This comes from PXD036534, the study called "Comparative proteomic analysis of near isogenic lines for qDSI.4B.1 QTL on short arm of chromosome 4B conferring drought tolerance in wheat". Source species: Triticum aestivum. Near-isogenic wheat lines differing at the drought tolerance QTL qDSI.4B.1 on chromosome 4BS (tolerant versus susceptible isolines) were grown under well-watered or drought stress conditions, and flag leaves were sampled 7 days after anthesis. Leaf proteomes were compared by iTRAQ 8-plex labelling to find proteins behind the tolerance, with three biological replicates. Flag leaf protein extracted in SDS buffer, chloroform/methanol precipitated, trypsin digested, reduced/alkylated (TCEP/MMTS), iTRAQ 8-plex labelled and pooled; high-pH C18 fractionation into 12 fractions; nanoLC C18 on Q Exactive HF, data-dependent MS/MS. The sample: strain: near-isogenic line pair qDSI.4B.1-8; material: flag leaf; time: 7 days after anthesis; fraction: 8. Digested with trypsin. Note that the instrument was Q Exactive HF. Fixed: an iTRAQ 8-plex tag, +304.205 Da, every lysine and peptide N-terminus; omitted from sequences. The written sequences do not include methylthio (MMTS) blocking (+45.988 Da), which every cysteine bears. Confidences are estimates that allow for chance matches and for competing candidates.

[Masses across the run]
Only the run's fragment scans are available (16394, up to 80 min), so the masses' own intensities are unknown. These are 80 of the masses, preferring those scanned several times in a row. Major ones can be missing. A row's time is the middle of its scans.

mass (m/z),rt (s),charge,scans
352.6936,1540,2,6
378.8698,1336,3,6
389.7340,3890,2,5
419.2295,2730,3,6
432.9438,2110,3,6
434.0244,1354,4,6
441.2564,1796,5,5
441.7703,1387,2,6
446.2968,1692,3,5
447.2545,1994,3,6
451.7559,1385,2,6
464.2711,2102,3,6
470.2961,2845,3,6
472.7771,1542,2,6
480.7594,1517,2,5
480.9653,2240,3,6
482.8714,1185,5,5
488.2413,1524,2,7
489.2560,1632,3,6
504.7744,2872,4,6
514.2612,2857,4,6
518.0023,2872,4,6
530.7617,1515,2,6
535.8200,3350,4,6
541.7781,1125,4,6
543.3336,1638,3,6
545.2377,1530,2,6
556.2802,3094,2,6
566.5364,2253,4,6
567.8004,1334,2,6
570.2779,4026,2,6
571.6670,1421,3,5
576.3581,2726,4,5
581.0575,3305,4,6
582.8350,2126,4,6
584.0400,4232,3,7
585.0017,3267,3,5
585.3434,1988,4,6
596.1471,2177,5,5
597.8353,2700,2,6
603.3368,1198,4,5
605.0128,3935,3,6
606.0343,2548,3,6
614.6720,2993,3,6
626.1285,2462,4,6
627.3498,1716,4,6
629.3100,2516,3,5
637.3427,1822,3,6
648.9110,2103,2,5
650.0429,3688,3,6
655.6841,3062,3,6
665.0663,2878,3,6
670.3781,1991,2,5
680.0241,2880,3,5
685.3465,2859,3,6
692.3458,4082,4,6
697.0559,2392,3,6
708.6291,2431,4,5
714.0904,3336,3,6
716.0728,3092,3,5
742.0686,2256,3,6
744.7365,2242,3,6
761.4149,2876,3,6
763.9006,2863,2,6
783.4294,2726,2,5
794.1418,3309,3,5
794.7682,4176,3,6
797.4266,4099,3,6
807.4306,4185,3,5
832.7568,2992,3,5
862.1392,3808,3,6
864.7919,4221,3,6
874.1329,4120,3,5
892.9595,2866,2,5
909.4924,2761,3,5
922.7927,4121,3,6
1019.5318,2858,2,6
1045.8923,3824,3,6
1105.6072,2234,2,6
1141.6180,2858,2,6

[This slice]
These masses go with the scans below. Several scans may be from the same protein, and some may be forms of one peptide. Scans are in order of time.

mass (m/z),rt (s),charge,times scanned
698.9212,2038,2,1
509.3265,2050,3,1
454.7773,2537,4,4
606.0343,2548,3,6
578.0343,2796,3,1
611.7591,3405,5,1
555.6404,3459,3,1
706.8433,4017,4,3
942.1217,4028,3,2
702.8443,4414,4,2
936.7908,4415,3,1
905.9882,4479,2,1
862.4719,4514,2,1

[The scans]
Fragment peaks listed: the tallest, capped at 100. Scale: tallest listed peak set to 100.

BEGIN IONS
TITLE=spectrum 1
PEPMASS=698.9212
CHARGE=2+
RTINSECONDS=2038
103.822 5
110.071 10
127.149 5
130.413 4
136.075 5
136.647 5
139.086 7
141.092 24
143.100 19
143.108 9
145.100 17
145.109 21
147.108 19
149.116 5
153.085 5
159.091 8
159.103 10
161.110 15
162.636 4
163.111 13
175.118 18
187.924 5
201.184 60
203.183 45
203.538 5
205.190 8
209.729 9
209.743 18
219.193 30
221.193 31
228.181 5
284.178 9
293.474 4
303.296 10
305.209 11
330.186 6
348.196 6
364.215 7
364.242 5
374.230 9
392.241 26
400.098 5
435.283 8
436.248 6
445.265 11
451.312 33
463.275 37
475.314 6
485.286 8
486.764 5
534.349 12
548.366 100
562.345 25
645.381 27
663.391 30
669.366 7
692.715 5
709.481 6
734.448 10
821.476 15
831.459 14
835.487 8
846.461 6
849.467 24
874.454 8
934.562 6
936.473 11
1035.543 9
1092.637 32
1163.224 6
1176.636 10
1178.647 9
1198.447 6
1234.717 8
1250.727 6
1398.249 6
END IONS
Top candidate: SAVTWPK
Estimated confidence: secure
Labelled peaks:
* 159.091 = immonium W
* 305.209 = cleaved tag
* 364.242 = a1
* 392.241 = b1
* 435.283 = a2
* 445.265 = b2-H2O
* 451.312 = y1
* 463.275 = b2
* 534.349 = a3
* 548.366 = y2
* 562.345 = b3
* 645.381 = b4-H2O
* 663.391 = b4
* 734.448 = y3
* 821.476 = a5
* 831.459 = b5-H2O
* 835.487 = y4
* 849.467 = b5
* 934.562 = y5

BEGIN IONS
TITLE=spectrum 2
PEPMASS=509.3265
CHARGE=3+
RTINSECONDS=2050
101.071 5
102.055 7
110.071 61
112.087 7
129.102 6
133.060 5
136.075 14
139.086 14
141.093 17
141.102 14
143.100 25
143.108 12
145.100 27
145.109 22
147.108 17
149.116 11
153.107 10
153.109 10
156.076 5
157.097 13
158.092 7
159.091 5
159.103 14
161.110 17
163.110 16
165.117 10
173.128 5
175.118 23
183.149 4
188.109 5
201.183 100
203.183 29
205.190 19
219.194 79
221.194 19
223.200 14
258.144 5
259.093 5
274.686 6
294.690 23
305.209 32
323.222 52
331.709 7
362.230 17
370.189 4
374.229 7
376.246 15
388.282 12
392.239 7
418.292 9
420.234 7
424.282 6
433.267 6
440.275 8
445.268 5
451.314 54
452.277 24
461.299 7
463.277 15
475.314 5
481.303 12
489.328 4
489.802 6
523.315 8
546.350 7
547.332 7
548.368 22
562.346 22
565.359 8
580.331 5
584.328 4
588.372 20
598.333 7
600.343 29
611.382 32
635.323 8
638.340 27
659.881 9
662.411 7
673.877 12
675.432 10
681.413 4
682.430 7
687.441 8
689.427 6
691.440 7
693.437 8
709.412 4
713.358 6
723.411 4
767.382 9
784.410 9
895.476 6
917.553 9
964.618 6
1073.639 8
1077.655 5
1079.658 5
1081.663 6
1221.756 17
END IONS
Top candidate: SAVLFRPK
Estimated confidence: probable
Labelled peaks:
* 112.087 = immonium R-NH3
* 274.686 = y2++
* 305.209 = cleaved tag
* 392.239 = b1
* 445.268 = b2-H2O
* 451.314 = y1
* 463.277 = b2
* 489.802 = b6++
* 548.368 = y2
* 562.346 = b3
* 675.432 = b4
* 687.441 = y3-NH3
* 964.618 = y5

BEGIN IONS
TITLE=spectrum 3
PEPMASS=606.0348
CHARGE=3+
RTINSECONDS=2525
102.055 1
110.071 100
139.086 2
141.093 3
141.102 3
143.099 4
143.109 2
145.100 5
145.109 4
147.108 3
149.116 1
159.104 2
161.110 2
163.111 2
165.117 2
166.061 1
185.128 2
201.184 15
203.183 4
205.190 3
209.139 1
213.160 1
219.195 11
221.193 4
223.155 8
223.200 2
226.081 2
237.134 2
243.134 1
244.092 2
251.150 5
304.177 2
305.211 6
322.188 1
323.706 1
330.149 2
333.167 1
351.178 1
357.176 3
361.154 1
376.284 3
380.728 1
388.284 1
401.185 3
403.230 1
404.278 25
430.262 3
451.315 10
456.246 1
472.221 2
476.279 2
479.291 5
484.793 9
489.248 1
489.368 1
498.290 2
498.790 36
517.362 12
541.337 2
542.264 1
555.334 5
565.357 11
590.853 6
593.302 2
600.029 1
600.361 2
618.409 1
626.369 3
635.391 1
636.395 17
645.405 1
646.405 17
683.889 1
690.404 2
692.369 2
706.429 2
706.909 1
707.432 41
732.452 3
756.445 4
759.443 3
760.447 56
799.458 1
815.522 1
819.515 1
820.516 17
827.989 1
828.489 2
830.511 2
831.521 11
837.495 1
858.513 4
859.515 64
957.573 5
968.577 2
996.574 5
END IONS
Top candidate: VLENVHIAANK
Estimated confidence: secure
Labelled peaks:
* 102.055 = immonium E
* 110.071 = immonium H
* 185.128 = int. IA
* 209.139 = int. VH-CO
* 223.155 = int. HI-CO
* 226.081 = int. EN-H2O
* 237.134 = int. VH
* 243.134 = int. LE
* 244.092 = int. EN
* 251.150 = int. HI
* 305.211 = cleaved tag
* 322.188 = int. HIA
* 351.178 = int. NVH
* 357.176 = int. LEN
* 376.284 = a1
* 404.278 = b1
* 451.315 = y1
* 456.246 = int. LENV
* 479.291 = y6++
* 489.368 = a2
* 498.790 = b6++
* 517.362 = b2
* 555.334 = b7++
* 565.357 = y2
* 590.853 = b8++
* 600.029 = p-H2O+++
* 600.361 = p-NH3+++
* 618.409 = a3
* 626.369 = b9++
* 636.395 = y3
* 646.405 = b3
* 690.404 = y4-NH3
* 706.909 = y10++
* 707.432 = y4
* 732.452 = a4
* 760.447 = b4
* 820.516 = y5
* 831.521 = a5
* 859.515 = b5
* 957.573 = y6
* 968.577 = a6
* 996.574 = b6

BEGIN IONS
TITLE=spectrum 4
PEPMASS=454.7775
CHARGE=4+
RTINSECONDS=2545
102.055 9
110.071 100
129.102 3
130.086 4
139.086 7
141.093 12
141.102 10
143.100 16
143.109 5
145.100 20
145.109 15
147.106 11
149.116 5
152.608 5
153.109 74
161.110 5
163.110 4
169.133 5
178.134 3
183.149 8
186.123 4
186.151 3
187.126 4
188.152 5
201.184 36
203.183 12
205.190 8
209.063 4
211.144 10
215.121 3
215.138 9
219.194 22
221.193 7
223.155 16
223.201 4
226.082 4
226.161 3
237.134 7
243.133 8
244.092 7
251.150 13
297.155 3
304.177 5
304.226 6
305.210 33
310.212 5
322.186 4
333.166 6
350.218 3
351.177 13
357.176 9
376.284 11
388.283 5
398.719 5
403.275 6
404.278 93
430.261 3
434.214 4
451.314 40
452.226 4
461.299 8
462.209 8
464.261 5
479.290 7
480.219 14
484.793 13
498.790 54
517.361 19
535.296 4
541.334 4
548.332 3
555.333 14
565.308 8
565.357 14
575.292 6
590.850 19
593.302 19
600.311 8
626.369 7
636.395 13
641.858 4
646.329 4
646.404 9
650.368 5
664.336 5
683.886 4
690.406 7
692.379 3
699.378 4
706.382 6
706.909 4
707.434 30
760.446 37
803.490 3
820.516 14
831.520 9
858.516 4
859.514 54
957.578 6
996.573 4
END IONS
Same neutral mass as scan 3, in a different charge state and at about the same time. Recurring here: scan 3's y1, y2, y3, y4, y5, y6, y6++ and y10++.
Top candidate: VLENVHIAANK
Estimated confidence: secure
Labelled peaks:
* 102.055 = immonium E
* 110.071 = immonium H
* 215.138 = int. LE-CO
* 223.155 = int. HI-CO
* 226.082 = int. EN-H2O
* 226.161 = y1++
* 237.134 = int. VH
* 243.133 = int. LE
* 244.092 = int. EN
* 251.150 = int. HI
* 305.210 = cleaved tag
* 322.186 = int. HIA
* 350.218 = int. VHI
* 351.177 = int. NVH
* 357.176 = int. LEN
* 376.284 = a1
* 404.278 = b1
* 451.314 = y1
* 464.261 = int. NVHI
* 479.290 = y6++
* 480.219 = int. ENVH
* 498.790 = b6++
* 517.361 = b2
* 548.332 = y2-NH3
* 555.333 = b7++
* 565.357 = y2
* 590.850 = b8++
* 626.369 = b9++
* 636.395 = y3
* 641.858 = y9-NH3++
* 646.404 = b3
* 650.368 = y9++
* 690.406 = y4-NH3
* 706.909 = y10++
* 707.434 = y4
* 760.446 = b4
* 803.490 = y5-NH3
* 820.516 = y5
* 831.520 = a5
* 859.514 = b5
* 957.578 = y6
* 996.573 = b6

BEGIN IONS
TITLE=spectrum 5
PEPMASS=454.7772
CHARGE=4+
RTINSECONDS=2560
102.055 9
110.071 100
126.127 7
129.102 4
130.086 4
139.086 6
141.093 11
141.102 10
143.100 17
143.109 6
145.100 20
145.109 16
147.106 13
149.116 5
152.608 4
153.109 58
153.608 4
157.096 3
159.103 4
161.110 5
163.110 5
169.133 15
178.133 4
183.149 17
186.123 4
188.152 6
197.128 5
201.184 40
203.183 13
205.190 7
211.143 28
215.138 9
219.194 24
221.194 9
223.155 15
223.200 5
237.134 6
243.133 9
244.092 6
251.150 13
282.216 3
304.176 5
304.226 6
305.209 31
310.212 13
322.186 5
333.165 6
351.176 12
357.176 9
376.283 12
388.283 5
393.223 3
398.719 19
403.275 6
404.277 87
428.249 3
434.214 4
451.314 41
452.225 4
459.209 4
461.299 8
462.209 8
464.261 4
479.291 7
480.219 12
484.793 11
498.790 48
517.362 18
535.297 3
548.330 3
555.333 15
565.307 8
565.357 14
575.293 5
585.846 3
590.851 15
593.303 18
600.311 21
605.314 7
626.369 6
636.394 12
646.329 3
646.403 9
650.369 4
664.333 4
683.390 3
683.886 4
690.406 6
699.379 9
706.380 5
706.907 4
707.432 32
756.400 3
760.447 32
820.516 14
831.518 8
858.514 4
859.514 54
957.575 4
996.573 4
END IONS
Same precursor as scan 4 and at about the same time. The peaks in common include that scan's y2, y3, y4, y5, y6, y6++, y9++ and y10++.
Top candidate: VLENVHIAANK
Estimated confidence: secure
Labelled peaks:
* 102.055 = immonium E
* 110.071 = immonium H
* 215.138 = int. LE-CO
* 223.155 = int. HI-CO
* 237.134 = int. VH
* 243.133 = int. LE
* 244.092 = int. EN
* 251.150 = int. HI
* 305.209 = cleaved tag
* 322.186 = int. HIA
* 351.176 = int. NVH
* 357.176 = int. LEN
* 376.283 = a1
* 393.223 = int. HIAA
* 404.277 = b1
* 451.314 = y1
* 464.261 = int. NVHI
* 479.291 = y6++
* 480.219 = int. ENVH
* 498.790 = b6++
* 517.362 = b2
* 548.330 = y2-NH3
* 555.333 = b7++
* 565.357 = y2
* 585.846 = y8++
* 590.851 = b8++
* 626.369 = b9++
* 636.394 = y3
* 646.403 = b3
* 650.369 = y9++
* 683.390 = b10++
* 683.886 = b10++ iso1
* 690.406 = y4-NH3
* 706.907 = y10++
* 707.432 = y4
* 760.447 = b4
* 820.516 = y5
* 831.518 = a5
* 859.514 = b5
* 957.575 = y6
* 996.573 = b6

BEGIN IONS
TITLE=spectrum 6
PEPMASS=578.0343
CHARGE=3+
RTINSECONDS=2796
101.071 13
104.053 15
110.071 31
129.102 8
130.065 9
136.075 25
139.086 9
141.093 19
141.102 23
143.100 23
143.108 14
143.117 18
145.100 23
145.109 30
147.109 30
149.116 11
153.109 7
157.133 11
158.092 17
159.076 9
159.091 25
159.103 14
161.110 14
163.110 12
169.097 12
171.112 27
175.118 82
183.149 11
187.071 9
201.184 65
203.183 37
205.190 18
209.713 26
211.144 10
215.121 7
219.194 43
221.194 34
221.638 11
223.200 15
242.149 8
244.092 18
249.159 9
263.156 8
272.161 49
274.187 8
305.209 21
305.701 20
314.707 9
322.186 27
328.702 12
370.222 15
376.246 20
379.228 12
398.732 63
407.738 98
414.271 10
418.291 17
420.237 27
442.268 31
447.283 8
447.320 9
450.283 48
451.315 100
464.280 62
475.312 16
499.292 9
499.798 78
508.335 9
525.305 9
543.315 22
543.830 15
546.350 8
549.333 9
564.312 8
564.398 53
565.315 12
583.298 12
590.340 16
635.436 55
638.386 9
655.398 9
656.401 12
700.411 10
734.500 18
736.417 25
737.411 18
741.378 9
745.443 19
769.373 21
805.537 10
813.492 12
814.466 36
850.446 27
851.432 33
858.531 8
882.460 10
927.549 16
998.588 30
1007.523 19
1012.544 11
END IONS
Top candidate: HTITGLAVALK
Estimated confidence: secure
Labelled peaks:
* 110.071 = immonium H
* 221.638 = b1++
* 242.149 = int. GLA
* 263.156 = b2-H2O++
* 272.161 = b2++
* 274.187 = y2-NH3++
* 305.209 = cleaved tag
* 328.702 = b3++
* 370.222 = b4-H2O++
* 379.228 = b4++
* 398.732 = b5-H2O++
* 407.738 = b5++
* 414.271 = a1
* 442.268 = b1
* 451.315 = y1
* 464.280 = b6++
* 499.798 = b7++
* 525.305 = b2-H2O
* 543.315 = b2
* 549.333 = b8++
* 564.398 = y2
* 635.436 = y3
* 638.386 = b3-H2O
* 656.401 = b3
* 734.500 = y4
* 805.537 = y5
* 814.466 = b5
* 927.549 = b6
* 998.588 = b7

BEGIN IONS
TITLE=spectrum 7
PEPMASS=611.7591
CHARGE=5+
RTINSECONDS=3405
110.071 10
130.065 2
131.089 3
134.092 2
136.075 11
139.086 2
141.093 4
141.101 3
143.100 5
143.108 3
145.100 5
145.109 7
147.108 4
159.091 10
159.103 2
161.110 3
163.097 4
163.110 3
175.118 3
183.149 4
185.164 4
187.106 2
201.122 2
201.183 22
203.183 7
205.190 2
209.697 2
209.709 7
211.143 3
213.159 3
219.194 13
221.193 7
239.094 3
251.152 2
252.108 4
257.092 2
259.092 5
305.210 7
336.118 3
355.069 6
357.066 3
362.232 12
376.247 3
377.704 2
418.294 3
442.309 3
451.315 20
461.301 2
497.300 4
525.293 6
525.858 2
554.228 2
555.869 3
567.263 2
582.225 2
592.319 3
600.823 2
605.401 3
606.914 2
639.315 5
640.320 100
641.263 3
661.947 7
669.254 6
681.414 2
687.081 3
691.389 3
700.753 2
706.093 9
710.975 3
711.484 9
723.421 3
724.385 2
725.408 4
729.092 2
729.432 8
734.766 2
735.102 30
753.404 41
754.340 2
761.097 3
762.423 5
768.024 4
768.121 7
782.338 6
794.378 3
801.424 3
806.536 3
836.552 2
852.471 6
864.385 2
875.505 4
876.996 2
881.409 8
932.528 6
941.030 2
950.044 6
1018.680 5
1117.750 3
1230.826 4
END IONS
Top candidate: GYDIVSGGTDNHLVLVNLKK
Estimated confidence: secure
Labelled peaks:
* 110.071 = immonium H
* 136.075 = immonium Y
* 185.164 = int. IV-CO
* 187.106 = int. VS
* 213.159 = int. IV
* 252.108 = int. NH
* 305.210 = cleaved tag
* 362.232 = b1
* 442.309 = y2++
* 451.315 = y1
* 497.300 = a2
* 525.293 = b2
* 555.869 = y4++
* 605.401 = y5++
* 640.320 = b3
* 661.947 = y6++
* 687.081 = y13+++
* 706.093 = y14+++
* 711.484 = y7++
* 725.408 = a4
* 735.102 = y15+++
* 753.404 = b4
* 768.024 = y8++
* 768.121 = y16+++
* 836.552 = y9++
* 852.471 = b5

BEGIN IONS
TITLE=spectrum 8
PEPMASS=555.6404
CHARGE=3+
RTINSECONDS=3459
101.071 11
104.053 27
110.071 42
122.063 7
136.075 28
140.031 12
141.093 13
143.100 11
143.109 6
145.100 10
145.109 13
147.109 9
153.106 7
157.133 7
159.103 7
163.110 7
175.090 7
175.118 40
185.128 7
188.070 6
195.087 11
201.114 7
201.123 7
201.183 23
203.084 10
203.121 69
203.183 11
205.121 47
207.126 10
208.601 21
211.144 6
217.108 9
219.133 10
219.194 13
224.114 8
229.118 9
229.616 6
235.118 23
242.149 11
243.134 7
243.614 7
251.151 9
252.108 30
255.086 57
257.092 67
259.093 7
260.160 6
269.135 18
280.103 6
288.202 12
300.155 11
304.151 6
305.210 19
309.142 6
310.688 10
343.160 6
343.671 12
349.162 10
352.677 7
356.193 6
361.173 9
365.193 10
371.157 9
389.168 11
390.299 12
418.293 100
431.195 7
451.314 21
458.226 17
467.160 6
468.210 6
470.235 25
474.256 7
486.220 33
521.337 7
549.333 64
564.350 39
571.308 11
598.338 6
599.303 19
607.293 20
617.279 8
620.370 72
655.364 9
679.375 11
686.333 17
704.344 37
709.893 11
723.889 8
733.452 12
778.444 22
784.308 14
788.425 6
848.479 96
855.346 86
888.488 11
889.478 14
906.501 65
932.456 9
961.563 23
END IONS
Top candidate: IMALDLPHGGHLS
Estimated confidence: secure
Labelled peaks:
* 104.053 = immonium M
* 110.071 = immonium H
* 201.123 = y2-H2O
* 219.133 = y2
* 252.108 = int. HGG
* 300.155 = int. ALD
* 304.151 = y6++
* 305.210 = cleaved tag
* 343.671 = y7-H2O++
* 349.162 = int. PHGG
* 352.677 = y7++
* 356.193 = y3
* 365.193 = int. GGHL
* 389.168 = int. HGGH
* 390.299 = a1
* 418.293 = b1
* 431.195 = int. MALD
* 470.235 = y5
* 486.220 = int. PHGGH
* 521.337 = a2
* 549.333 = b2
* 598.338 = b8++
* 599.303 = int. PHGGHL
* 607.293 = y6
* 620.370 = b3
* 655.364 = b10++
* 686.333 = y7-H2O
* 704.344 = y7
* 723.889 = b11++
* 733.452 = b4
* 848.479 = b5
* 932.456 = y9
* 961.563 = b6

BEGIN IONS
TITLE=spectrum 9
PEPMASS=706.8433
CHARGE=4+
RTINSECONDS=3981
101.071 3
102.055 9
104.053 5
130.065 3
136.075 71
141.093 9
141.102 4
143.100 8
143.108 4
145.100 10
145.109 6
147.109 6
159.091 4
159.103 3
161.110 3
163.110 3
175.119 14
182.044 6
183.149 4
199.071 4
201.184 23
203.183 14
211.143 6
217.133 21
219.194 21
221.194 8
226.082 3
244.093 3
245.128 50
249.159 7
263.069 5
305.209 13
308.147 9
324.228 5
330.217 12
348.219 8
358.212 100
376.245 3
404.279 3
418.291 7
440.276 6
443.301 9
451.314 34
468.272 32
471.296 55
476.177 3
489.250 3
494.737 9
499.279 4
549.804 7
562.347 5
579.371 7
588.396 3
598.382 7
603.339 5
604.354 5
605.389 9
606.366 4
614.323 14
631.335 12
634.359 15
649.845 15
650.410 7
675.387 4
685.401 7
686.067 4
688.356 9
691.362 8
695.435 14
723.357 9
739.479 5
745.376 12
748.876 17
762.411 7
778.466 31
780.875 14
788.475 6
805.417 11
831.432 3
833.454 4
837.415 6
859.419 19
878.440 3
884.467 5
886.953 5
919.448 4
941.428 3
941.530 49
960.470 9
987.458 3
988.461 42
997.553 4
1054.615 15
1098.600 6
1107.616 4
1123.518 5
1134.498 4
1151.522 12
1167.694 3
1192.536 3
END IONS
Top candidate: YYGGNEYIDM[+15.9949]AETLCQKR
Estimated confidence: secure
Labelled peaks:
* 101.071 = immonium Q
* 102.055 = immonium E
* 104.053 = immonium M
* 136.075 = immonium Y
* 175.119 = y1
* 305.209 = cleaved tag
* 440.276 = a1
* 468.272 = b1
* 499.279 = y5++
* 549.804 = y6++
* 603.339 = a2
* 614.323 = y7++
* 631.335 = b2
* 649.845 = y8++
* 688.356 = b3
* 691.362 = y9-CH4SO++
* 723.357 = y9++
* 745.376 = b4
* 748.876 = y10-CH4SO++
* 780.875 = y10++
* 805.417 = y11-CH4SO++
* 837.415 = y11++
* 859.419 = b5
* 884.467 = y4
* 960.470 = a6
* 988.461 = b6
* 997.553 = y5
* 1098.600 = y6
* 1134.498 = b7-NH3
* 1151.522 = b7

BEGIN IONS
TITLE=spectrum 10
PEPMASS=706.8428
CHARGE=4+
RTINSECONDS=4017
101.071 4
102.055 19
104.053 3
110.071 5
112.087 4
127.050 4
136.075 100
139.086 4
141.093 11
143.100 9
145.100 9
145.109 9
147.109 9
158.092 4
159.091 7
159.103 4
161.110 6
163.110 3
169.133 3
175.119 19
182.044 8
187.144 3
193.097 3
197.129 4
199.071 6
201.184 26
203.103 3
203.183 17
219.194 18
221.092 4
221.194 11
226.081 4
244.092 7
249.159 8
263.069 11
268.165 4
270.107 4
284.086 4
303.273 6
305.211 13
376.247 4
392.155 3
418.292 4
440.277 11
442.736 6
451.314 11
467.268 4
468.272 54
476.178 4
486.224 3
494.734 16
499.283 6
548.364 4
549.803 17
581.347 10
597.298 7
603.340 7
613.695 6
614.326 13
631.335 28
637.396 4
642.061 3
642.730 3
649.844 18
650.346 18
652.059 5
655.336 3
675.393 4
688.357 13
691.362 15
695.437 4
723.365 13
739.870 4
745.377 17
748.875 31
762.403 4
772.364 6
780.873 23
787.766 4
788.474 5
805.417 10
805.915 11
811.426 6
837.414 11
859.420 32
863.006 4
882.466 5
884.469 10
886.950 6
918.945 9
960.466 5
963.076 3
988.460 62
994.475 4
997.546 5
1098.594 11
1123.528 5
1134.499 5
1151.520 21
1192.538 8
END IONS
The same precursor as scan 9. The peaks in common include that scan's y5++, y6, y6++, y7++, y8++, y9++, y10++ and y11++.
Top candidate: YYGGNEYIDM[+15.9949]AETLCQKR
Estimated confidence: secure
Labelled peaks:
* 101.071 = immonium Q
* 102.055 = immonium E
* 104.053 = immonium M
* 112.087 = immonium R-NH3
* 136.075 = immonium Y
* 158.092 = y1-NH3
* 175.119 = y1
* 193.097 = int. YG-CO
* 221.092 = int. YG
* 226.081 = int. NE-H2O
* 244.092 = int. NE
* 263.069 = int. DM[+15.9949]
* 305.211 = cleaved tag
* 392.155 = int. YGGN
* 440.277 = a1
* 442.736 = y4++
* 468.272 = b1
* 499.283 = y5++
* 549.803 = y6++
* 603.340 = a2
* 614.326 = y7++
* 631.335 = b2
* 649.844 = y8++
* 650.346 = y8++ iso1
* 688.357 = b3
* 691.362 = y9-CH4SO++
* 723.365 = y9++
* 745.377 = b4
* 748.875 = y10-CH4SO++
* 772.364 = y10-NH3++
* 780.873 = y10++
* 805.417 = y11-CH4SO++
* 805.915 = y11-CH4SO++ iso1
* 837.414 = y11++
* 859.420 = b5
* 884.469 = y4
* 886.950 = y12-CH4SO++
* 918.945 = y12++
* 960.466 = a6
* 988.460 = b6
* 997.546 = y5
* 1098.594 = y6
* 1123.528 = a7
* 1134.499 = b7-NH3
* 1151.520 = b7

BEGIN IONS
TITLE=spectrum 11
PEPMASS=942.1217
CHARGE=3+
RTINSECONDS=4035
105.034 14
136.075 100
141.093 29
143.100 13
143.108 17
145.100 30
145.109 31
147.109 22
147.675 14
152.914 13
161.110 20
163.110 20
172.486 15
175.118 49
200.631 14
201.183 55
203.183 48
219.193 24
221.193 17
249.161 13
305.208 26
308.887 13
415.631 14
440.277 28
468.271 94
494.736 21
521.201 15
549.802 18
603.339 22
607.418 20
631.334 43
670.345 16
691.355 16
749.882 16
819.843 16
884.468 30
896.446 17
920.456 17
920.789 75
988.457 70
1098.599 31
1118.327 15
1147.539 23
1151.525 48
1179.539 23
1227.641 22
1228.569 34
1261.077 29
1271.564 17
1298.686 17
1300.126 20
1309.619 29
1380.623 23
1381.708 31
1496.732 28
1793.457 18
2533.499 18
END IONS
The same neutral mass as scan 9, at another charge. The peaks in common include that scan's b1, b2, b6, b7, y1, y4, y6 and y6++.
Top candidate: YYGGNEYIDM[+15.9949]AETLCQKR
Estimated confidence: secure
Labelled peaks:
* 136.075 = immonium Y
* 175.118 = y1
* 305.208 = cleaved tag
* 440.277 = a1
* 468.271 = b1
* 549.802 = y6++
* 603.339 = a2
* 607.418 = y2
* 631.334 = b2
* 670.345 = b3-H2O
* 884.468 = y4
* 920.789 = p-CH4SO+++
* 988.457 = b6
* 1098.599 = y6
* 1151.525 = b7
* 1227.641 = y7
* 1298.686 = y8
* 1381.708 = y9-CH4SO
* 1496.732 = y10-CH4SO

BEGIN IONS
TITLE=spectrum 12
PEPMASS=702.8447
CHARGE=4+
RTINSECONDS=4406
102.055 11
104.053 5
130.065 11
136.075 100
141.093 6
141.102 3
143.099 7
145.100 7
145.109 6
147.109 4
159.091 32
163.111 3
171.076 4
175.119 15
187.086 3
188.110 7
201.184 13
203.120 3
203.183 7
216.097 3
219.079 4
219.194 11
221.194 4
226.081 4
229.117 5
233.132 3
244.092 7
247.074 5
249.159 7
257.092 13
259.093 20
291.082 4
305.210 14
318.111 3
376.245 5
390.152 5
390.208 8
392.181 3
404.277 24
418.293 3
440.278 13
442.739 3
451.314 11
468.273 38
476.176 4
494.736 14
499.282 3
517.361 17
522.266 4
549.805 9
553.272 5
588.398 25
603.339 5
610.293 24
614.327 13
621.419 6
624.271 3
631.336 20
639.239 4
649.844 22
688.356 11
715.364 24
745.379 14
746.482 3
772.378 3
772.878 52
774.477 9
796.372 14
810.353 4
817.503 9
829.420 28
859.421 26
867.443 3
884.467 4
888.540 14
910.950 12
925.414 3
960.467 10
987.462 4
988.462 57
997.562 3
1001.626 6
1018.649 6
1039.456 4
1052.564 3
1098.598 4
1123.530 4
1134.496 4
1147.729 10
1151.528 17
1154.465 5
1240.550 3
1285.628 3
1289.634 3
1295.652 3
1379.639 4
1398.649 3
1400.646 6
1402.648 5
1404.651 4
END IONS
Against scan 10, this peptide measures about 15.99 Da lighter. The peaks in common include scan 10's y4, y4++, y5, y5++, y6, y6++, y7++ and y8++. Moved by the same mass, divided by the ion's charge: scan 10's y9++ to 715.364, y10++ to 772.878, y11++ to 829.420, y12++ to 910.950.
Top candidate: YYGGNEYIDMAETLCQKR
Estimated confidence: secure
Labelled peaks:
* 102.055 = immonium E
* 104.053 = immonium M
* 136.075 = immonium Y
* 175.119 = y1
* 216.097 = int. NE-CO
* 219.079 = int. DM-CO
* 226.081 = int. NE-H2O
* 229.117 = int. ID
* 244.092 = int. NE
* 247.074 = int. DM
* 305.210 = cleaved tag
* 318.111 = int. DMA
* 392.181 = int. YID
* 440.278 = a1
* 442.739 = y4++
* 468.273 = b1
* 499.282 = y5++
* 549.805 = y6++
* 603.339 = a2
* 614.327 = y7++
* 631.336 = b2
* 649.844 = y8++
* 688.356 = b3
* 715.364 = y9++
* 745.379 = b4
* 772.878 = y10++
* 829.420 = y11++
* 859.421 = b5
* 867.443 = y4-NH3
* 884.467 = y4
* 910.950 = y12++
* 960.467 = a6
* 988.462 = b6
* 997.562 = y5
* 1098.598 = y6
* 1123.530 = a7
* 1134.496 = b7-NH3
* 1151.528 = b7
* 1379.639 = b9

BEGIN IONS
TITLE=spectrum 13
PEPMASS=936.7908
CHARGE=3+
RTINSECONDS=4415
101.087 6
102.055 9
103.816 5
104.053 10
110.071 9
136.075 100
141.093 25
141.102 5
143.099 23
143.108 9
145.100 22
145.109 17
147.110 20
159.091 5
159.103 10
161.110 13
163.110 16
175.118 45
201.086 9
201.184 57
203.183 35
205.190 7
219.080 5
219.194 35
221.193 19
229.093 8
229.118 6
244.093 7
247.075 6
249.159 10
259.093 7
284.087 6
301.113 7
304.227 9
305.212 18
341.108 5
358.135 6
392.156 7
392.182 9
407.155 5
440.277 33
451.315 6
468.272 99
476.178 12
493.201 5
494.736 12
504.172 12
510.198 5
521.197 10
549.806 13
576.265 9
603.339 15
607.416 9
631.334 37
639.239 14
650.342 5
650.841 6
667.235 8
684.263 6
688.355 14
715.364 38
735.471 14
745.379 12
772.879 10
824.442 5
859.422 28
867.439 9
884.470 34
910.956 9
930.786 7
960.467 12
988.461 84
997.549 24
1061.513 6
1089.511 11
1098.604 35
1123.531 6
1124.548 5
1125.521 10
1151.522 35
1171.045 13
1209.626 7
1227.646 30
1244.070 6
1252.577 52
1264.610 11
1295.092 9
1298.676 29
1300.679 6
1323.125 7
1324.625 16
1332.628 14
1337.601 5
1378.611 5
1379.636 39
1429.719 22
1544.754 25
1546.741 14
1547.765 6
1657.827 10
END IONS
The same neutral mass as scan 12, in a different charge state and at about the same time. Shared peaks include scan 12's y1, y4, y5, y6, y6++, y9++, y10++ and y12++.
Top candidate: YYGGNEYIDMAETLCQKR
Estimated confidence: secure
Labelled peaks:
* 102.055 = immonium E
* 104.053 = immonium M
* 136.075 = immonium Y
* 175.118 = y1
* 201.086 = int. AE
* 219.080 = int. DM-CO
* 229.093 = int. GGN
* 229.118 = int. ID
* 244.093 = int. NE
* 247.075 = int. DM
* 301.113 = int. GNE
* 305.212 = cleaved tag
* 358.135 = int. GGNE
* 392.156 = int. YGGN
* 392.182 = int. YID
* 407.155 = int. NEY
* 440.277 = a1
* 468.272 = b1
* 549.806 = y6++
* 603.339 = a2
* 607.416 = y2
* 631.334 = b2
* 688.355 = b3
* 715.364 = y9++
* 735.471 = y3
* 745.379 = b4
* 772.879 = y10++
* 859.422 = b5
* 867.439 = y4-NH3
* 884.470 = y4
* 910.956 = y12++
* 930.786 = p-H2O+++
* 960.467 = a6
* 988.461 = b6
* 997.549 = y5
* 1089.511 = y16++
* 1098.604 = y6
* 1123.531 = a7
* 1151.522 = b7
* 1171.045 = y17++
* 1209.626 = y7-H2O
* 1227.646 = y7
* 1264.610 = b8
* 1298.676 = y8
* 1379.636 = b9
* 1429.719 = y9
* 1544.754 = y10
* 1657.827 = y11

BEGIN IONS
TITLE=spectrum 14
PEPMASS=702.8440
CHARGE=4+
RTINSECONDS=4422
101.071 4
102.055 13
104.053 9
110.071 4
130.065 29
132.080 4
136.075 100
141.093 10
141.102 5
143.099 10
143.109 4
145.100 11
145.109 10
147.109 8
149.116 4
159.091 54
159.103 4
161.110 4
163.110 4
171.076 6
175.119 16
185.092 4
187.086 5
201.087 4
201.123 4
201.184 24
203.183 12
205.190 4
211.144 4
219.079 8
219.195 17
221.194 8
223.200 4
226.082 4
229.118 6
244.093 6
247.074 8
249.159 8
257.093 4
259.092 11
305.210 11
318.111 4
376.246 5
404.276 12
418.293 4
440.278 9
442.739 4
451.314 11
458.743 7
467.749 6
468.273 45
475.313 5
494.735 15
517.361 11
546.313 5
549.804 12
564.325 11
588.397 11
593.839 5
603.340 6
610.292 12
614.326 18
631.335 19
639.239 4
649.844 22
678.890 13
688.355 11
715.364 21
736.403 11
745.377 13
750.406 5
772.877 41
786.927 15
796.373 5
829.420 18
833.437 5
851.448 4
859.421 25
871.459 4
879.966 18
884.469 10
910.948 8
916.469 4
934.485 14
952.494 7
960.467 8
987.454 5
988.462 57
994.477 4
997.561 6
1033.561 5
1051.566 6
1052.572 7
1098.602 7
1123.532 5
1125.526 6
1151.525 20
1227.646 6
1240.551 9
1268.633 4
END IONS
The same precursor as scan 12 and at about the same time. Shared peaks include scan 12's y6, y6++, y7++, y8++, y9++, y10++, y11++ and y12++.
Top candidate: YYGGNEYIDMAETLCQKR
Estimated confidence: secure
Labelled peaks:
* 101.071 = immonium Q
* 102.055 = immonium E
* 104.053 = immonium M
* 136.075 = immonium Y
* 175.119 = y1
* 201.087 = int. AE
* 201.123 = int. ID-CO
* 219.079 = int. DM-CO
* 226.082 = int. NE-H2O
* 229.118 = int. ID
* 244.093 = int. NE
* 247.074 = int. DM
* 305.210 = cleaved tag
* 318.111 = int. DMA
* 440.278 = a1
* 442.739 = y4++
* 468.273 = b1
* 549.804 = y6++
* 603.340 = a2
* 614.326 = y7++
* 631.335 = b2
* 649.844 = y8++
* 688.355 = b3
* 715.364 = y9++
* 745.377 = b4
* 772.877 = y10++
* 829.420 = y11++
* 859.421 = b5
* 884.469 = y4
* 910.948 = y12++
* 960.467 = a6
* 988.462 = b6
* 997.561 = y5
* 1098.602 = y6
* 1123.532 = a7
* 1151.525 = b7
* 1227.646 = y7

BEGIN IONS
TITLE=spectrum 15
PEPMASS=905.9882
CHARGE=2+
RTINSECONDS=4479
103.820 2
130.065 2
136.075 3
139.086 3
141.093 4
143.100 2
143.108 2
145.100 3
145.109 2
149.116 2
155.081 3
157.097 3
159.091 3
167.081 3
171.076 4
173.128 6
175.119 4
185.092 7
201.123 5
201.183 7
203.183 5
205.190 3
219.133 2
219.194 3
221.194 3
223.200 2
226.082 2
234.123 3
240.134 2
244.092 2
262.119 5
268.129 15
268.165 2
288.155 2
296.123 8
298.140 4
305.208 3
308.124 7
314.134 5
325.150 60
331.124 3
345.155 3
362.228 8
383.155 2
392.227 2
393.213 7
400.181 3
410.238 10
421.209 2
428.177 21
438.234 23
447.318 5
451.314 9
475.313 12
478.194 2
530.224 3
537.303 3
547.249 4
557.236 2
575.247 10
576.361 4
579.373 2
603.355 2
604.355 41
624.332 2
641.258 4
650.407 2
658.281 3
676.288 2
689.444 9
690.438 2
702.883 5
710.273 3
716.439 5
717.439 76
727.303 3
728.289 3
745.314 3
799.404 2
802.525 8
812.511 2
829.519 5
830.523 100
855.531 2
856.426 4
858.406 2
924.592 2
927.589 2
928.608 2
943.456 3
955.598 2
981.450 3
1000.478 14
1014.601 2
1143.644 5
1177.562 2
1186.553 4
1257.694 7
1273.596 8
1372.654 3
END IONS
Top candidate: GLELIPSENFTSLS
Estimated confidence: secure
Labelled peaks:
* 201.123 = y2-H2O
* 219.133 = y2
* 288.155 = y3-H2O
* 296.123 = int. PSE-H2O
* 305.208 = cleaved tag
* 314.134 = int. PSE
* 331.124 = int. SEN
* 362.228 = b1
* 428.177 = int. PSEN
* 447.318 = a2
* 475.313 = b2
* 576.361 = a3
* 604.355 = b3
* 676.288 = int. PSENFT
* 689.444 = a4
* 717.439 = b4
* 802.525 = a5
* 812.511 = b5-H2O
* 830.523 = b5
* 927.589 = b6
* 981.450 = y9
* 1014.601 = b7
* 1143.644 = b8
* 1257.694 = b9

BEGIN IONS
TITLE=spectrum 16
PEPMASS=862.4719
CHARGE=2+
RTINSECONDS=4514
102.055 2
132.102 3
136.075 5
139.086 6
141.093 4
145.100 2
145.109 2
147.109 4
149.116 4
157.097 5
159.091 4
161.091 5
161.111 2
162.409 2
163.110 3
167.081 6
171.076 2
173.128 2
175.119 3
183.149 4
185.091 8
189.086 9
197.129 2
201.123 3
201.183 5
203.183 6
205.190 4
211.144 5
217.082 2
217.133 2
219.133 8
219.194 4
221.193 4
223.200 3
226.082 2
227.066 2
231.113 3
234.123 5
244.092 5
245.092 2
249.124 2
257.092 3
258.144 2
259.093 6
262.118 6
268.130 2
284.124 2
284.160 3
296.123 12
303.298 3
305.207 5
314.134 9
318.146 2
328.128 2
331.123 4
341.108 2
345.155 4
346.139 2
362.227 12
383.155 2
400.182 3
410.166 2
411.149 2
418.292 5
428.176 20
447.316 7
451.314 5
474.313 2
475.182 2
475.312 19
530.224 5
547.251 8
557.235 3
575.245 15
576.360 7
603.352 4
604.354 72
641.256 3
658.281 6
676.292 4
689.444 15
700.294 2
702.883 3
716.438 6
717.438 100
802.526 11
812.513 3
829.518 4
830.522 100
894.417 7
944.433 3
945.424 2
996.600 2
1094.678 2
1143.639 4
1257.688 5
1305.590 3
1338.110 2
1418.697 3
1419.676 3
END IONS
Relative to scan 15, the neutral mass is about 87.03 Da lighter. Recurring here: that scan's b1, b2, b3, b4, b5, b8 and b9. Shifted by that mass: that scan's y2 to 132.102 (y1 here), y9 to 894.417 (y8 here).
Top candidate: GLELIPSENFTSL
Estimated confidence: secure
Labelled peaks:
* 102.055 = immonium E
* 132.102 = y1
* 157.097 = int. PS-CO
* 161.091 = int. TS-CO
* 167.081 = int. PS-H2O
* 171.076 = int. TS-H2O
* 183.149 = int. IP-CO
* 185.091 = int. PS
* 189.086 = int. TS
* 201.123 = y2-H2O
* 211.144 = int. IP
* 217.082 = int. SE
* 219.133 = y2
* 226.082 = int. EN-H2O
* 234.123 = int. NF-CO
* 244.092 = int. EN
* 262.118 = int. NF
* 296.123 = int. PSE-H2O
* 305.207 = cleaved tag
* 314.134 = int. PSE
* 331.123 = int. SEN
* 362.227 = b1
* 428.176 = int. PSEN
* 447.316 = a2
* 475.312 = b2
* 575.245 = int. PSENF
* 576.360 = a3
* 604.354 = b3
* 676.292 = int. PSENFT
* 689.444 = a4
* 717.438 = b4
* 802.526 = a5
* 812.513 = b5-H2O
* 830.522 = b5
* 894.417 = y8
* 996.600 = b7-H2O
* 1143.639 = b8
* 1257.688 = b9

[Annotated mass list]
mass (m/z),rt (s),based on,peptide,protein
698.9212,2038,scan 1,SAVTWPK,Serine hydroxymethyltransferase (A0A0C4BJE5)
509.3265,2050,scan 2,SAVLFRPK,Serine hydroxymethyltransferase (A0A0C4BJE5)
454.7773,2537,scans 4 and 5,VLENVHIAANK,Serine hydroxymethyltransferase (A0A0C4BJE5)
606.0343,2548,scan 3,VLENVHIAANK,Serine hydroxymethyltransferase (A0A0C4BJE5)
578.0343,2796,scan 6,HTITGLAVALK,Serine hydroxymethyltransferase (A0A0C4BJE5)
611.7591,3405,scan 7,GYDIVSGGTDNHLVLVNLKK,Serine hydroxymethyltransferase (A0A0C4BJE5)
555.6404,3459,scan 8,IMALDLPHGGHLS,Serine hydroxymethyltransferase (A0A0C4BJE5)
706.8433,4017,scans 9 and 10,YYGGNEYIDM[+15.9949]AETLCQKR,Serine hydroxymethyltransferase (A0A0C4BJE5)
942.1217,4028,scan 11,YYGGNEYIDM[+15.9949]AETLCQKR,Serine hydroxymethyltransferase (A0A0C4BJE5)
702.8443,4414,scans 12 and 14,YYGGNEYIDMAETLCQKR,Serine hydroxymethyltransferase (A0A0C4BJE5)
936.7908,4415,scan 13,YYGGNEYIDMAETLCQKR,Serine hydroxymethyltransferase (A0A0C4BJE5)
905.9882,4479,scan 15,GLELIPSENFTSLS,Serine hydroxymethyltransferase (A0A0C4BJE5)
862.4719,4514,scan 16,GLELIPSENFTSL,Serine hydroxymethyltransferase (A0A0C4BJE5)

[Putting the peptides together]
- Scans 1, 2, 3, 4, 5, 6, 7, 8, 9, 10, 11, 12, 13, 14, 15 and 16: 9 peptides of Serine hydroxymethyltransferase (LOC123096060, A0A0C4BJE5). These scans cover residues 36-42, 69-82, 104-121, 160-172, 211-218, 328-338, 367-386 and 397-407 of its 510 residues.